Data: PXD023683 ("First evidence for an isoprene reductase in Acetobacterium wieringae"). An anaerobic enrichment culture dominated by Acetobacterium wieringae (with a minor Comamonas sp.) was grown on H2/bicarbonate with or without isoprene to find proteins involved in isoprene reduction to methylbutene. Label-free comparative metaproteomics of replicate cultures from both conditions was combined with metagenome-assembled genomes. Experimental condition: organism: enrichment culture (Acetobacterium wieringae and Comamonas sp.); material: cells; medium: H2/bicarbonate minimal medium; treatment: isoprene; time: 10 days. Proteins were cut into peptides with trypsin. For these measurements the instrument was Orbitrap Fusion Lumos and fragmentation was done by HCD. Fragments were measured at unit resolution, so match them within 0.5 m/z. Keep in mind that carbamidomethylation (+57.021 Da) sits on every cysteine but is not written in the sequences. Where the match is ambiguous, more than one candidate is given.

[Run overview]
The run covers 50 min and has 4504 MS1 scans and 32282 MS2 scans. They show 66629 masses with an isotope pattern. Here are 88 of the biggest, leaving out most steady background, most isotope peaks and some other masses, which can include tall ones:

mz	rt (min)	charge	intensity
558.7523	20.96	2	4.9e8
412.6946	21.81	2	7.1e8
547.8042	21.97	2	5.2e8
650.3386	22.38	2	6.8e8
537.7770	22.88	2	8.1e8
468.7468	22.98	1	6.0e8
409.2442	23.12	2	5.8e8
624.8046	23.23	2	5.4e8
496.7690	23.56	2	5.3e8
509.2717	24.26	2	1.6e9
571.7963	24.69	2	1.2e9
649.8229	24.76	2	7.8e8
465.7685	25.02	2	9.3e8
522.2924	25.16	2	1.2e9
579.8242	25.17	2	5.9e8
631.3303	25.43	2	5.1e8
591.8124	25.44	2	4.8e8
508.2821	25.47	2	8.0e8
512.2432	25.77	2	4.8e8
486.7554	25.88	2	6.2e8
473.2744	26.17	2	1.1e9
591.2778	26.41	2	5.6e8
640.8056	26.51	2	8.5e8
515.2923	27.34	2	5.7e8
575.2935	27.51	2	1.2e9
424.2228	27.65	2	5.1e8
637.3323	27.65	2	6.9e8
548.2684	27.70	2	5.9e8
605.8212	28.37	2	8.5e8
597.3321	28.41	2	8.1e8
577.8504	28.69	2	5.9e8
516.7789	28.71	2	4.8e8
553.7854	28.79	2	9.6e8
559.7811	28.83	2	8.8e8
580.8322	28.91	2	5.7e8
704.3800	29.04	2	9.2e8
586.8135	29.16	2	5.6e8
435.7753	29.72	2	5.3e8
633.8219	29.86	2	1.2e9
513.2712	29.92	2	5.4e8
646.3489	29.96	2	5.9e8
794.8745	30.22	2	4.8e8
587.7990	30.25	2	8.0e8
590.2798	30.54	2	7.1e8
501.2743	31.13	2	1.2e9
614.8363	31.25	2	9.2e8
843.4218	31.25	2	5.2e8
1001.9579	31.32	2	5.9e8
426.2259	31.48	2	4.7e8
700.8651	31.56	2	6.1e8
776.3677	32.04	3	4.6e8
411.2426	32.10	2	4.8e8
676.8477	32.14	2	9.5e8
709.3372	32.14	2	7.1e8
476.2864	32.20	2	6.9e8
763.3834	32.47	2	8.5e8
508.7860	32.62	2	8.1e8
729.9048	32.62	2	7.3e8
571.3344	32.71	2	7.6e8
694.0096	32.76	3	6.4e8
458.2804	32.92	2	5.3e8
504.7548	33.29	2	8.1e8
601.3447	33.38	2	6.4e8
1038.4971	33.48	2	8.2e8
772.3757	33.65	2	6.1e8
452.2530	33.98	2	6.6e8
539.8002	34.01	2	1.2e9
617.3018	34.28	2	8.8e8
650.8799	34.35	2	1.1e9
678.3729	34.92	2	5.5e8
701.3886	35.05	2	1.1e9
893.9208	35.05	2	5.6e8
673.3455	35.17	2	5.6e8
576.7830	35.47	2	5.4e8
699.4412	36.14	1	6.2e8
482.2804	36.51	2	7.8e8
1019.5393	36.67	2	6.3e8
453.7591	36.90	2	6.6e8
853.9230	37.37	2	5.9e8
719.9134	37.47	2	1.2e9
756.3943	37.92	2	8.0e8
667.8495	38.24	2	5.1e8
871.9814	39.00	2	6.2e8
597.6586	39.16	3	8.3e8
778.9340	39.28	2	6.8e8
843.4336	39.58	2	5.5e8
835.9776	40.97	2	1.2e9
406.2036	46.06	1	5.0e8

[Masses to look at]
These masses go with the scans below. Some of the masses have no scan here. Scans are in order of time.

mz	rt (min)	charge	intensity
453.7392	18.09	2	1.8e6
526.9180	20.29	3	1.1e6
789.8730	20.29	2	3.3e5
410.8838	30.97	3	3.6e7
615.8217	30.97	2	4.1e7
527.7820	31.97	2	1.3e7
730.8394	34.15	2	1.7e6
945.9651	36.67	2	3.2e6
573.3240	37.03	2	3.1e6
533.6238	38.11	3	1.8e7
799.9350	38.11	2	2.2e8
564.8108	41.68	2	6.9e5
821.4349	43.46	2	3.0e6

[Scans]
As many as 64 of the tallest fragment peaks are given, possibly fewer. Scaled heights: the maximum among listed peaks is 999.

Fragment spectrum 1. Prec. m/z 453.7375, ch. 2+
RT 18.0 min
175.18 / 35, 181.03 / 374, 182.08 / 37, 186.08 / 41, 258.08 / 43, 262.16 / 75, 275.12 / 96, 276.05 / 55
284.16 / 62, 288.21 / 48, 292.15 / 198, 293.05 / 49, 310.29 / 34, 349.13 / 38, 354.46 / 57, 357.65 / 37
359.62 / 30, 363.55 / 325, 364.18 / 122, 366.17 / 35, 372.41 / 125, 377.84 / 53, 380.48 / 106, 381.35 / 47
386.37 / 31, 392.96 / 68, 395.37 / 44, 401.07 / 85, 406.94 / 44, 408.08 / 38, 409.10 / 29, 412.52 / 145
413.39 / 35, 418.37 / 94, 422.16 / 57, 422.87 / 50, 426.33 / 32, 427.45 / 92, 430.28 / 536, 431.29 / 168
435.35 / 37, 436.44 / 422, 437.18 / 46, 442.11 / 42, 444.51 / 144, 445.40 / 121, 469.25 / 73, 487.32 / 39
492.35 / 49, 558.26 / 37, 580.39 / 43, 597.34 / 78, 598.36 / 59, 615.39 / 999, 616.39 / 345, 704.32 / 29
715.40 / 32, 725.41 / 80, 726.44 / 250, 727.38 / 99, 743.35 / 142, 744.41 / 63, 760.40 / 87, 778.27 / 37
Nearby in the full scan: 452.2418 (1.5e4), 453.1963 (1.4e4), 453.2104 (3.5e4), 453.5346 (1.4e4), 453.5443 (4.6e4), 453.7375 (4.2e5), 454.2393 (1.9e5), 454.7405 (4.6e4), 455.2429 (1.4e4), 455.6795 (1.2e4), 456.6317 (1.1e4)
Annotation:
m/z 615.39: y_6
m/z 430.28: y_4
m/z 616.39: y_6 isotope
m/z 726.44: y_7-NH3
m/z 292.15: b_2
m/z 431.29: y_4 isotope
m/z 743.35: y_7 or b_7-NH3
m/z 372.41: y_7^2
m/z 727.38: y_7-NH3 isotope
m/z 275.12: b_2-NH3
m/z 760.40: b_7
m/z 725.41: y_7-H2O
m/z 597.34: y_6-H2O
m/z 262.16: y_2
m/z 349.13: b_3
m/z 558.26: y_5
Leading candidate: YQGKPADK
Est. probability: 0.99
Competing matches: -

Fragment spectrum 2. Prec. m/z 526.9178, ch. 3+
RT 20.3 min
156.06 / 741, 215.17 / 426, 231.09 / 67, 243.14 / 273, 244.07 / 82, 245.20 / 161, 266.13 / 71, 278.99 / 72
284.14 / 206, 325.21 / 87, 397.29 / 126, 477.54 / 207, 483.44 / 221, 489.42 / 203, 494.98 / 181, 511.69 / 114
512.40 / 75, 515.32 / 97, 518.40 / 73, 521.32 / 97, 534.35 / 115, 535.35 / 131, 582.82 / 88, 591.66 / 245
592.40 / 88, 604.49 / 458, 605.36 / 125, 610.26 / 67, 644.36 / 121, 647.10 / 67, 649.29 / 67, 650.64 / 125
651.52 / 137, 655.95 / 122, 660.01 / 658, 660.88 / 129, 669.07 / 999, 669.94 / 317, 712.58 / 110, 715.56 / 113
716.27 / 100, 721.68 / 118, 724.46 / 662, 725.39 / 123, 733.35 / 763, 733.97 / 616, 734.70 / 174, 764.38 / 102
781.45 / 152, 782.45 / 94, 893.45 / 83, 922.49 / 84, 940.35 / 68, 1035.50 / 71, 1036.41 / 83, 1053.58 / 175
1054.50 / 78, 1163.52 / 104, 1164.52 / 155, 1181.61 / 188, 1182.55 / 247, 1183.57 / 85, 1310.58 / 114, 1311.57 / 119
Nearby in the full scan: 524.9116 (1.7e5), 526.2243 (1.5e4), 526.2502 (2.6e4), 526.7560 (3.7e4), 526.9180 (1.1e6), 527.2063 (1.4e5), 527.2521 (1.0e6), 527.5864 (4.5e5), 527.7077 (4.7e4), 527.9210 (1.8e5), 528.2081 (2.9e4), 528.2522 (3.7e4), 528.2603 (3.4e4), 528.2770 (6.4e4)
Annotation:
m/z 669.07: y_11^2
m/z 733.35: y_12^2
m/z 156.06: y_1
m/z 724.46: y_12-H2O^2
m/z 660.01: y_11-H2O^2
m/z 604.49: y_10^2
m/z 215.17: a_2
m/z 243.14: b_2
m/z 1182.55: b_10
m/z 591.66: b_10^2
m/z 284.14: y_2
m/z 489.42: y_12^3
m/z 1164.52: b_10-H2O
m/z 397.29: y_3
m/z 534.35: y_4
m/z 511.69: y_8^2
m/z 712.58: b_12^2
m/z 764.38: y_6
m/z 582.82: b_10-H2O^2
m/z 325.21: y_5^2
m/z 1183.57: b_10 isotope
m/z 893.45: y_7
m/z 266.13: y_2-H2O
m/z 649.29: y_5
Leading candidate: IEEGEKEDDHIKH
Est. probability: 0.99
Competing matches: -

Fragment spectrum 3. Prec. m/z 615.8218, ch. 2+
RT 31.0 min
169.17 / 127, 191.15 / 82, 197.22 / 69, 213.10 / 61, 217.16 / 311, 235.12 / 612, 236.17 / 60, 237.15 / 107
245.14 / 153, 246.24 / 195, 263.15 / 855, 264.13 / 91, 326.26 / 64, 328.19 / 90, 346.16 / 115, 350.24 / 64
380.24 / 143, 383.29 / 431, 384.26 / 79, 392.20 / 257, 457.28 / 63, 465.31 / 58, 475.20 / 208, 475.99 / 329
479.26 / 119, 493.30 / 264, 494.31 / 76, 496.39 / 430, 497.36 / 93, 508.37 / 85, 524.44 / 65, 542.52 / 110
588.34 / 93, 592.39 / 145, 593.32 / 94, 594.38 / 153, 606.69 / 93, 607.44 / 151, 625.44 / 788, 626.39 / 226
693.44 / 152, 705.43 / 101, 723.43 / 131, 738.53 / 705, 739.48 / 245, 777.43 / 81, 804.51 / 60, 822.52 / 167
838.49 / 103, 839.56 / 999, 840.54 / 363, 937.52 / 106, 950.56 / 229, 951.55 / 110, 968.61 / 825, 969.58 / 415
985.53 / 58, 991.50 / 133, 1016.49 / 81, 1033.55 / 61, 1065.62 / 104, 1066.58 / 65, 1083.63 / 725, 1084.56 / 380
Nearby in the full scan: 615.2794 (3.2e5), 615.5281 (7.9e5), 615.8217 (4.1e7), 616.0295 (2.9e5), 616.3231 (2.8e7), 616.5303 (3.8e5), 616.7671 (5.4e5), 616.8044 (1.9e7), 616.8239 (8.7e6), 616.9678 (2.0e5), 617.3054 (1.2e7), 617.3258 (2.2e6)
Annotation:
m/z 839.56: y_7
m/z 263.15: b_2
m/z 968.61: y_8
m/z 625.44: y_5
m/z 1083.63: y_9
m/z 738.53: y_6
m/z 235.12: a_2
m/z 383.29: y_3
m/z 496.39: y_4
m/z 969.58: y_8 isotope
m/z 840.54: y_7 isotope
m/z 493.30: b_4
m/z 392.20: b_3
m/z 739.48: y_6 isotope
m/z 950.56: y_8-H2O
m/z 626.39: y_5 isotope
m/z 475.20: b_4-H2O
m/z 246.24: y_2
m/z 822.52: y_7-NH3
m/z 245.14: b_2-H2O
m/z 479.26: y_4-NH3
m/z 542.52: y_9^2
m/z 1065.62: y_9-H2O
m/z 606.69: p-H2O^2
m/z 588.34: b_5-H2O
m/z 497.36: y_4 isotope
m/z 384.26: y_3 isotope
m/z 494.31: b_4 isotope
m/z 985.53: b_8
m/z 465.31: a_4
Leading candidate: FDETIELHVK
Est. probability: 0.99
Competing matches: -

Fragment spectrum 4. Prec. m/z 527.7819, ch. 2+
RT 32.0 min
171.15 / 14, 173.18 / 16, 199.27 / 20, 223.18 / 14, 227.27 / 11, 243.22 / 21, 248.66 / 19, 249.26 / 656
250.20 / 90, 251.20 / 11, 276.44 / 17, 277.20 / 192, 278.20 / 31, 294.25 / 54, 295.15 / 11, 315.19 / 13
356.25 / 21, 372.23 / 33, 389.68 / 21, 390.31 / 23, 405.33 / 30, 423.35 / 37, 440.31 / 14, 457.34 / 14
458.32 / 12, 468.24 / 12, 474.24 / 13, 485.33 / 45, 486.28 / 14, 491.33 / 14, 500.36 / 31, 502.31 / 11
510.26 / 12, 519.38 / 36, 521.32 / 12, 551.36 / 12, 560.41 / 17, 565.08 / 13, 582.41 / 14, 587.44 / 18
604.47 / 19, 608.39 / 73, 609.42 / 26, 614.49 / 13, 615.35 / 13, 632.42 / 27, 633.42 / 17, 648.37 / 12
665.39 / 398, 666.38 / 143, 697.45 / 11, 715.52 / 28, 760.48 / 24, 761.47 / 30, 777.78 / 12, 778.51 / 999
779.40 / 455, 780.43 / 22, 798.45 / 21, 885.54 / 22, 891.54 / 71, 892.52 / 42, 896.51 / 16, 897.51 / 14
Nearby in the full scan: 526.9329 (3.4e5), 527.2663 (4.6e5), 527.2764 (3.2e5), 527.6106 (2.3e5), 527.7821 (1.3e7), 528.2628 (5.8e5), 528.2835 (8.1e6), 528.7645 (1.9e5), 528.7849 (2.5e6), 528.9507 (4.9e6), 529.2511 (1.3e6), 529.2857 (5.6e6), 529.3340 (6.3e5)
Annotation:
m/z 778.51: y_7
m/z 249.26: a_2
m/z 779.40: y_7 isotope
m/z 665.39: y_6
m/z 277.20: b_2
m/z 666.38: y_6 isotope
m/z 608.39: y_5
m/z 294.25: y_2
m/z 423.35: y_3
m/z 372.23: b_3-H2O
m/z 405.33: y_3-H2O
m/z 632.42: b_6
m/z 609.42: y_5 isotope
m/z 760.48: y_7-H2O
m/z 390.31: b_3
m/z 389.68: y_7^2
Leading candidate: YILGGQEFK
Est. probability: 0.99
Competing matches: -

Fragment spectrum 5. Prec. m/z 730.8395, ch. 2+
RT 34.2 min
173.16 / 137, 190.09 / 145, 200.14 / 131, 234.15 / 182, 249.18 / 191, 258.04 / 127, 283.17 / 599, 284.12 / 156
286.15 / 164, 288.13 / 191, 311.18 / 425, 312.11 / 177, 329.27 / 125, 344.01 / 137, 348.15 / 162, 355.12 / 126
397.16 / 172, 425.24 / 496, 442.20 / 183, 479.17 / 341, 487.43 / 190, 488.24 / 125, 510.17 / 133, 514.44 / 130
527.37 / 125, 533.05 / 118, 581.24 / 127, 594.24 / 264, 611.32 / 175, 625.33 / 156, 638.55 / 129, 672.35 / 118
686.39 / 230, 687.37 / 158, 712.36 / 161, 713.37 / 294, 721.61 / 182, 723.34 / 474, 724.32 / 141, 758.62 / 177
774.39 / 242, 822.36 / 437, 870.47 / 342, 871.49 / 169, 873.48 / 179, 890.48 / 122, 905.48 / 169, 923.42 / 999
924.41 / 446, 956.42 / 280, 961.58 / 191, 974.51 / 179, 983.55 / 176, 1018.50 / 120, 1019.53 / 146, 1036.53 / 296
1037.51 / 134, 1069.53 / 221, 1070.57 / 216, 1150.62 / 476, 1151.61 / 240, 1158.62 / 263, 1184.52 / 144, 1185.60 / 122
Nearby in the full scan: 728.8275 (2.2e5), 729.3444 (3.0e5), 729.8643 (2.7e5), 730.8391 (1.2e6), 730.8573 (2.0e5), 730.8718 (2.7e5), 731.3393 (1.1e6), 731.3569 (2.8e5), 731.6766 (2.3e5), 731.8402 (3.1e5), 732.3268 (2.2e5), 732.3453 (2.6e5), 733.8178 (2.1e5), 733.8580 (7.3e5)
Annotation:
m/z 923.42: y_8
m/z 283.17: a_2
m/z 425.24: b_3
m/z 1150.62: y_10
m/z 723.34: y_6
m/z 924.41: y_8 isotope
m/z 822.36: y_7
m/z 311.18: b_2
m/z 479.17: y_4
m/z 1036.53: y_9
m/z 594.24: y_5
m/z 1151.61: y_10 isotope
m/z 234.15: y_2
m/z 611.32: a_5
m/z 397.16: a_3
m/z 348.15: y_3
m/z 1019.53: y_9-NH3
m/z 724.32: y_6 isotope
m/z 1037.51: y_9 isotope
m/z 1018.50: y_9-H2O
Leading candidate: YFNITVEDMNSK
Est. probability: 0.99
Competing matches: -

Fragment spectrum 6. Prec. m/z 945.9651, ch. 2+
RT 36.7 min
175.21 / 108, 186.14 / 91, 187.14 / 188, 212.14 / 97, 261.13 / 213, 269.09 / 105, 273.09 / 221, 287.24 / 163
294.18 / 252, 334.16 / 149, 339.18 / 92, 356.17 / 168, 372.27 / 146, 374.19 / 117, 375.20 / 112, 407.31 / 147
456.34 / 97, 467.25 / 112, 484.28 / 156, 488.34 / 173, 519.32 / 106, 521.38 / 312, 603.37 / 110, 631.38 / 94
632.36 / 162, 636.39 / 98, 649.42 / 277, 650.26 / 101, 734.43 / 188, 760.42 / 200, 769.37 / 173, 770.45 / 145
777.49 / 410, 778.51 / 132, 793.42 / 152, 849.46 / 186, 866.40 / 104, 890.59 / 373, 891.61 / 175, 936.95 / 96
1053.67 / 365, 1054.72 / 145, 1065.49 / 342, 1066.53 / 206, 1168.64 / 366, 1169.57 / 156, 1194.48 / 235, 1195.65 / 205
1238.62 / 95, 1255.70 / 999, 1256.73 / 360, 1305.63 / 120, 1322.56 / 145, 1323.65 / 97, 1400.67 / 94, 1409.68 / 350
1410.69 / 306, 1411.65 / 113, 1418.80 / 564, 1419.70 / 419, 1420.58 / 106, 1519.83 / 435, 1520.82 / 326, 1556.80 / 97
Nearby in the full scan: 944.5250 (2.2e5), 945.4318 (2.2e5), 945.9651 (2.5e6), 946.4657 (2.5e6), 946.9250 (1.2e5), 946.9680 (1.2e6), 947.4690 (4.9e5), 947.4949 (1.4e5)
Annotation:
m/z 1255.70: y_10
m/z 1418.80: y_11
m/z 1519.83: y_12
m/z 1419.70: y_11 isotope
m/z 777.49: y_6
m/z 890.59: y_7
m/z 1168.64: y_9
m/z 1053.67: y_8
m/z 1256.73: y_10 isotope
m/z 1520.82: y_12 isotope
m/z 521.38: y_4
m/z 649.42: y_5
m/z 294.18: y_2
m/z 760.42: y_6-NH3 or y_12^2
m/z 187.14: b_2
m/z 891.61: y_7 isotope
m/z 632.36: y_5-NH3
m/z 1169.57: y_9 isotope
m/z 407.31: y_3
m/z 372.27: b_4
m/z 1054.72: y_8 isotope
m/z 778.51: y_6 isotope
m/z 650.26: y_5 isotope
m/z 636.39: b_6
m/z 456.34: b_5-NH3
m/z 936.95: p-H2O^2
m/z 1238.62: y_10-NH3
m/z 631.38: y_5-H2O
Leading candidate: VSGQTYSDYLQQNIFK
Est. probability: 0.99
Competing matches: -

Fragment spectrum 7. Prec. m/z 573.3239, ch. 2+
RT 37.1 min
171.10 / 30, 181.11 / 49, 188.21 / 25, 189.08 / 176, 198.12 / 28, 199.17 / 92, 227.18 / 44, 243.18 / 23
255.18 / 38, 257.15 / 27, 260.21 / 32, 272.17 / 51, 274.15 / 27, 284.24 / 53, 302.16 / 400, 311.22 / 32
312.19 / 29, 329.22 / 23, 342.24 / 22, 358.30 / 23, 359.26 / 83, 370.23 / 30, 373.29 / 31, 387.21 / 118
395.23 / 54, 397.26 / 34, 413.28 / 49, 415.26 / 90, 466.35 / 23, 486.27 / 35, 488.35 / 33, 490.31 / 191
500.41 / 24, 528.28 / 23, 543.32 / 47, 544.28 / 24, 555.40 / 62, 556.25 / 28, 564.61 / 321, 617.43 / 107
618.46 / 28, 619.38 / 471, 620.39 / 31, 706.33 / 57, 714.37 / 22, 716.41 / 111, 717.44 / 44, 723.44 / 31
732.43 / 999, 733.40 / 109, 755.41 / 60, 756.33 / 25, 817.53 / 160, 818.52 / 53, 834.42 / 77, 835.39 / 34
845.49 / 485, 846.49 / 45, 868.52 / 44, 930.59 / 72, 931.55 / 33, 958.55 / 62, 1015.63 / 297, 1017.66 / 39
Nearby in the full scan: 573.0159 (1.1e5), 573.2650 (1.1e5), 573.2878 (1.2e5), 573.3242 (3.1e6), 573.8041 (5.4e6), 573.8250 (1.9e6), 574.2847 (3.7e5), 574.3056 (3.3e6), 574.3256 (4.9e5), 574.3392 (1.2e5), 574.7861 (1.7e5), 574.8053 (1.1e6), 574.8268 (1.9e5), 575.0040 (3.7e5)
Annotation:
m/z 564.61: p-H2O^2
m/z 817.53: y_7
m/z 716.41: y_6
m/z 617.43: y_5
m/z 199.17: b_2-NH3
m/z 930.59: y_8
m/z 755.41: b_7-H2O
m/z 818.52: y_7 isotope
m/z 413.28: b_4-NH3
m/z 717.44: y_6 isotope
m/z 868.52: b_8-H2O
m/z 1017.66: y_9
m/z 931.55: y_8 isotope
m/z 488.35: y_4
m/z 260.21: y_2
m/z 311.22: b_3-H2O
m/z 373.29: y_3
m/z 198.12: b_2-H2O
m/z 618.46: y_5 isotope
m/z 188.21: a_2
m/z 329.22: b_3
m/z 243.18: y_2-NH3
Leading candidate: QSLTVEDLLK
Est. probability: 0.99
Competing matches: -

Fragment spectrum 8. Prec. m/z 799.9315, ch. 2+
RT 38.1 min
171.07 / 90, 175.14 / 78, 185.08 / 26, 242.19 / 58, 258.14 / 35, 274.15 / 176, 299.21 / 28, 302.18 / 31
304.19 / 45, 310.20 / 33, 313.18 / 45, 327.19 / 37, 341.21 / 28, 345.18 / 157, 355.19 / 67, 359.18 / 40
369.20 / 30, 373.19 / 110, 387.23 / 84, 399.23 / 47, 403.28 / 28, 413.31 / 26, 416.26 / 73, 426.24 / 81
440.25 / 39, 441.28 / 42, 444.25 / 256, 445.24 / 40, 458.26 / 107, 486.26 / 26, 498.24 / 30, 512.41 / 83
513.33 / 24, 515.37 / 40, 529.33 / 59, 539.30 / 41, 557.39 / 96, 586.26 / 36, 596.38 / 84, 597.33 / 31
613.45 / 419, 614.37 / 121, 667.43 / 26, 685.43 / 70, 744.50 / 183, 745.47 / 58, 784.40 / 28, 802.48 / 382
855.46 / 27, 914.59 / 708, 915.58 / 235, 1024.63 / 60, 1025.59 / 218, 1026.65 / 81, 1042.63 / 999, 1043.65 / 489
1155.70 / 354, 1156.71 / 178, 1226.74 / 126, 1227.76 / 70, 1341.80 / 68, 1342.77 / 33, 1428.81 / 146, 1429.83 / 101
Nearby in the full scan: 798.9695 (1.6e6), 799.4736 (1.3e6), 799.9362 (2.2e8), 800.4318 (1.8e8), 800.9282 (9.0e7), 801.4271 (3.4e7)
Annotation:
m/z 1042.63: y_9
m/z 914.59: y_8
m/z 1043.65: y_9 isotope
m/z 613.45: y_5
m/z 1155.70: y_10
m/z 444.25: b_5
m/z 915.58: y_8 isotope
m/z 1025.59: y_9-NH3
m/z 744.50: y_6
m/z 1156.71: y_10 isotope
m/z 345.18: a_4
m/z 1428.81: y_13
m/z 1226.74: y_11
m/z 614.37: y_5 isotope
m/z 373.19: b_4
m/z 1429.83: y_13 isotope
m/z 557.39: b_6
m/z 171.07: b_2
m/z 596.38: y_5-NH3
m/z 426.24: b_5-H2O
m/z 1026.65: y_9-NH3 isotope
m/z 175.14: y_1
m/z 416.26: a_5
m/z 685.43: b_7
m/z 1227.76: y_11 isotope
m/z 1341.80: y_12
m/z 355.19: b_4-H2O
m/z 1024.63: y_9-H2O
m/z 529.33: a_6
m/z 745.47: y_6 isotope
m/z 304.19: y_2
m/z 539.30: b_6-H2O
m/z 445.24: b_5 isotope
m/z 258.14: b_3
m/z 1342.77: y_12 isotope
m/z 597.33: y_5-NH3 isotope
m/z 784.40: y_7-NH3
m/z 403.28: y_3
m/z 855.46: b_9
m/z 667.43: b_7-H2O
Leading candidate: AVSDAIQLGMPLVER
Est. probability: 0.99
Competing matches: -

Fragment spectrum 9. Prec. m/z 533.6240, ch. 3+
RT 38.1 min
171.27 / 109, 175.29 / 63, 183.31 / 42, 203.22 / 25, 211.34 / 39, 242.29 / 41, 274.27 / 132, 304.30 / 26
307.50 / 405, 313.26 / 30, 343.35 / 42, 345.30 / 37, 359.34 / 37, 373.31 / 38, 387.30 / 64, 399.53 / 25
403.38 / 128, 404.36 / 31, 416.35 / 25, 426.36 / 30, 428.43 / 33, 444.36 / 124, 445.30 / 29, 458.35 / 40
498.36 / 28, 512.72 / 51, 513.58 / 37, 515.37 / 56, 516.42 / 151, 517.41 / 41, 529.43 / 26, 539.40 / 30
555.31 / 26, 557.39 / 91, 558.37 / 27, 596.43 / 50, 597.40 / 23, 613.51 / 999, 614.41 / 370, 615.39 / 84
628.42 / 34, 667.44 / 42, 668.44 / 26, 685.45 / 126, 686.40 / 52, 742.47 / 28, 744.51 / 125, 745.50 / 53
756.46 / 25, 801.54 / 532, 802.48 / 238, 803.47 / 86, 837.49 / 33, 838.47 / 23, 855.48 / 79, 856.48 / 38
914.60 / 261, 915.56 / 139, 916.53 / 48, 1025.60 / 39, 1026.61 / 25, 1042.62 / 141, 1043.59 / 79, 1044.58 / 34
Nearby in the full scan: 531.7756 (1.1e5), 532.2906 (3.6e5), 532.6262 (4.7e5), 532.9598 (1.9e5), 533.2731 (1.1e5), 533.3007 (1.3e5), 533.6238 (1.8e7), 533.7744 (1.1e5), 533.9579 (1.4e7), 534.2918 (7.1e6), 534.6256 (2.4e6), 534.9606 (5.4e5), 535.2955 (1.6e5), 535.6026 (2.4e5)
Same neutral mass as scan 8, in a different charge state and at about the same time. The peaks in common include that scan's b_9, y_1, y_2, y_3, y_5, y_6, y_8 and y_9.
Annotation:
m/z 613.51: y_5
m/z 801.54: y_7
m/z 307.50: y_5^2
m/z 614.41: y_5 isotope
m/z 914.60: y_8
m/z 802.48: y_7 isotope
m/z 516.42: y_4
m/z 1042.62: y_9
m/z 915.56: y_8 isotope
m/z 403.38: y_3
m/z 685.45: b_7
m/z 744.51: y_6
m/z 444.36: b_5
m/z 171.27: b_2
m/z 557.39: b_6
m/z 1043.59: y_9 isotope
m/z 855.48: b_9
m/z 175.29: y_1
m/z 745.50: y_6 isotope
m/z 686.40: b_7 isotope
m/z 596.43: y_5-NH3
m/z 343.35: b_7^2
m/z 667.44: b_7-H2O
m/z 517.41: y_4 isotope
m/z 856.48: b_9 isotope
m/z 373.31: b_4
m/z 345.30: a_4
m/z 428.43: b_9^2
m/z 404.36: y_3 isotope
m/z 426.36: b_5-H2O
m/z 539.40: b_6-H2O
m/z 445.30: b_5 isotope
m/z 498.36: y_4-H2O
m/z 558.37: b_6 isotope
m/z 304.30: y_2
m/z 529.43: a_6
m/z 416.35: a_5
m/z 597.40: y_5-NH3 isotope
Leading candidate: AVSDAIQLGMPLVER
Est. probability: 0.99
Competing matches: -

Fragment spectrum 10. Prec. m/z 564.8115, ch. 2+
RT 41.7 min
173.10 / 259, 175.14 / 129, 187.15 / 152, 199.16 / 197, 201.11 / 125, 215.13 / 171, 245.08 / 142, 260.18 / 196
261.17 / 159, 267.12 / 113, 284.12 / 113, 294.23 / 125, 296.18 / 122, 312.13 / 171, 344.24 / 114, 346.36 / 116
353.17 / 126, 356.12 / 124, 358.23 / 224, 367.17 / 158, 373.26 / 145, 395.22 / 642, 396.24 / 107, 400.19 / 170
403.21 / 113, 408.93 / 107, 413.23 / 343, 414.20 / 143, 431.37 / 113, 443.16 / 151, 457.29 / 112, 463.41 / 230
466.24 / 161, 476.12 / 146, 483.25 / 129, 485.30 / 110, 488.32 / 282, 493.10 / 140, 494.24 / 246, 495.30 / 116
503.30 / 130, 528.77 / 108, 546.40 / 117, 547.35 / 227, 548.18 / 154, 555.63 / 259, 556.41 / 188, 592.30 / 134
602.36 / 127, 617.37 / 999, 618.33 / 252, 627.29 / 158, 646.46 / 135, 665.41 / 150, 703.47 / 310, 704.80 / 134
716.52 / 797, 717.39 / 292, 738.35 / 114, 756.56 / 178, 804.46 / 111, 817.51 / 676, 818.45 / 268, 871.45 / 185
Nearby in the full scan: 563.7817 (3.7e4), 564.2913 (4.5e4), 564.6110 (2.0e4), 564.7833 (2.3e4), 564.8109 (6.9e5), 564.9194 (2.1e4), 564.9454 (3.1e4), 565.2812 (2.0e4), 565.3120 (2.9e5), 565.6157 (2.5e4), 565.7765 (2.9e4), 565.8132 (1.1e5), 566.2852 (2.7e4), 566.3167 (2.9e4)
Against scan 7, this peptide measures about 17.02 Da lighter. Shared peaks include that scan's y_2, y_3, y_4, y_5, y_6 and y_7. Shifted by that mass: scan 7's b_3 to 312.13.
Annotation:
m/z 617.37: y_5
m/z 716.52: y_6
m/z 817.51: y_7
m/z 395.22: b_4-H2O
m/z 413.23: b_4
m/z 717.39: y_6 isotope
m/z 488.32: y_4
m/z 818.45: y_7 isotope
m/z 618.33: y_5 isotope
m/z 494.24: b_5-H2O
m/z 199.16: b_2
m/z 260.18: y_2
m/z 312.13: b_3
m/z 373.26: y_3
m/z 294.23: b_3-H2O
m/z 738.35: b_7-H2O
m/z 284.12: a_3
Leading candidate: [Gln->pyro-Glu]-QSLTVEDLLK
Est. probability: 0.99
Competing matches: -

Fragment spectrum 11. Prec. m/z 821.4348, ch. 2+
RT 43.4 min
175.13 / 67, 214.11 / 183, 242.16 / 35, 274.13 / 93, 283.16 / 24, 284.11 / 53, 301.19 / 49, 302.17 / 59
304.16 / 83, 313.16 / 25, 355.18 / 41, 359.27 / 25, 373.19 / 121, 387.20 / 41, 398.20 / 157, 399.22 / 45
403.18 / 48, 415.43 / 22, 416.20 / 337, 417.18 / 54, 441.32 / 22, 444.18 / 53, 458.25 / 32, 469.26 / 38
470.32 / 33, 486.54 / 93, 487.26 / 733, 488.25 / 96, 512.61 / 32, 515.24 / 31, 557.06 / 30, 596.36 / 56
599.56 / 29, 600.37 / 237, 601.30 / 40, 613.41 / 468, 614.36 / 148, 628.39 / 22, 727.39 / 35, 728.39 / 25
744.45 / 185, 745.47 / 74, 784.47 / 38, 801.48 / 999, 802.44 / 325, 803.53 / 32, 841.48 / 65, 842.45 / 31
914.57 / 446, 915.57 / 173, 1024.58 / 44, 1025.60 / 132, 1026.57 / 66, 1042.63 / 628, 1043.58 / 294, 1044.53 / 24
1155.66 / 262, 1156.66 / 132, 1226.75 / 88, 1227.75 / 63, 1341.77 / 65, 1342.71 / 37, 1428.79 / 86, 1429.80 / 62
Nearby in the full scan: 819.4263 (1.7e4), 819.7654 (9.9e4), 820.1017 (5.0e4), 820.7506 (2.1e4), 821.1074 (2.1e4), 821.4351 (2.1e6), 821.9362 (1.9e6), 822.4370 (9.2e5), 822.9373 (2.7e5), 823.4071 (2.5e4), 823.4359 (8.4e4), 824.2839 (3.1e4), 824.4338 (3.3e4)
Relative to scan 9, the neutral mass is about 43.00 Da heavier. Recurring here: that scan's y_1, y_2, y_3, y_5, y_6, y_7, y_8 and y_9. Moved by the same mass: that scan's b_2 to 214.11, b_4 to 416.20, b_5 to 487.26, b_6 to 600.37, b_7 to 728.39.
Annotation:
m/z 801.48: y_7
m/z 487.26: b_5
m/z 1042.63: y_9
m/z 613.41: y_5
m/z 914.57: y_8
m/z 416.20: b_4
m/z 802.44: y_7 isotope
m/z 1043.58: y_9 isotope
m/z 1155.66: y_10
m/z 600.37: b_6
m/z 744.45: y_6
m/z 214.11: b_2
m/z 915.57: y_8 isotope
m/z 398.20: b_4-H2O
m/z 614.36: y_5 isotope
m/z 1156.66: y_10 isotope
m/z 1025.60: y_9-NH3
m/z 488.25: b_5 isotope
m/z 1226.75: y_11
m/z 1428.79: y_13
m/z 304.16: y_2
m/z 745.47: y_6 isotope
m/z 175.13: y_1
m/z 1026.57: y_9-NH3 isotope
m/z 841.48: b_8
m/z 1341.77: y_12
m/z 1227.75: y_11 isotope
m/z 1429.80: y_13 isotope
m/z 596.36: y_5-NH3
m/z 417.18: b_4 isotope
m/z 301.19: b_3
m/z 403.18: y_3
m/z 1024.58: y_9-H2O
m/z 601.30: b_6 isotope
m/z 784.47: y_7-NH3
m/z 469.26: b_5-H2O
m/z 1342.71: y_12 isotope
m/z 727.39: y_6-NH3
m/z 842.45: b_8 isotope
m/z 728.39: b_7
m/z 283.16: b_3-H2O
Leading candidate: [Carbamyl]-AVSDAIQLGMPLVER
Est. probability: 0.85
Competing matches: none of these, 0.15

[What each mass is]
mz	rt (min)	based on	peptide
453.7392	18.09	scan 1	YQGKPADK
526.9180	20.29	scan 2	IEEGEKEDDHIKH
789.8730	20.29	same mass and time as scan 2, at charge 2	IEEGEKEDDHIKH
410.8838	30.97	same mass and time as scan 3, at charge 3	FDETIELHVK
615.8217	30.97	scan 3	FDETIELHVK
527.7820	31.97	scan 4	YILGGQEFK
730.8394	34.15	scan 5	YFNITVEDMNSK
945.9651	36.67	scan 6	VSGQTYSDYLQQNIFK
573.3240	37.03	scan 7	QSLTVEDLLK
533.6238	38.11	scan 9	AVSDAIQLGMPLVER
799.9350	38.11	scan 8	AVSDAIQLGMPLVER
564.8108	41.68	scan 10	[Gln->pyro-Glu]-QSLTVEDLLK
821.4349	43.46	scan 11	[Carbamyl]-AVSDAIQLGMPLVER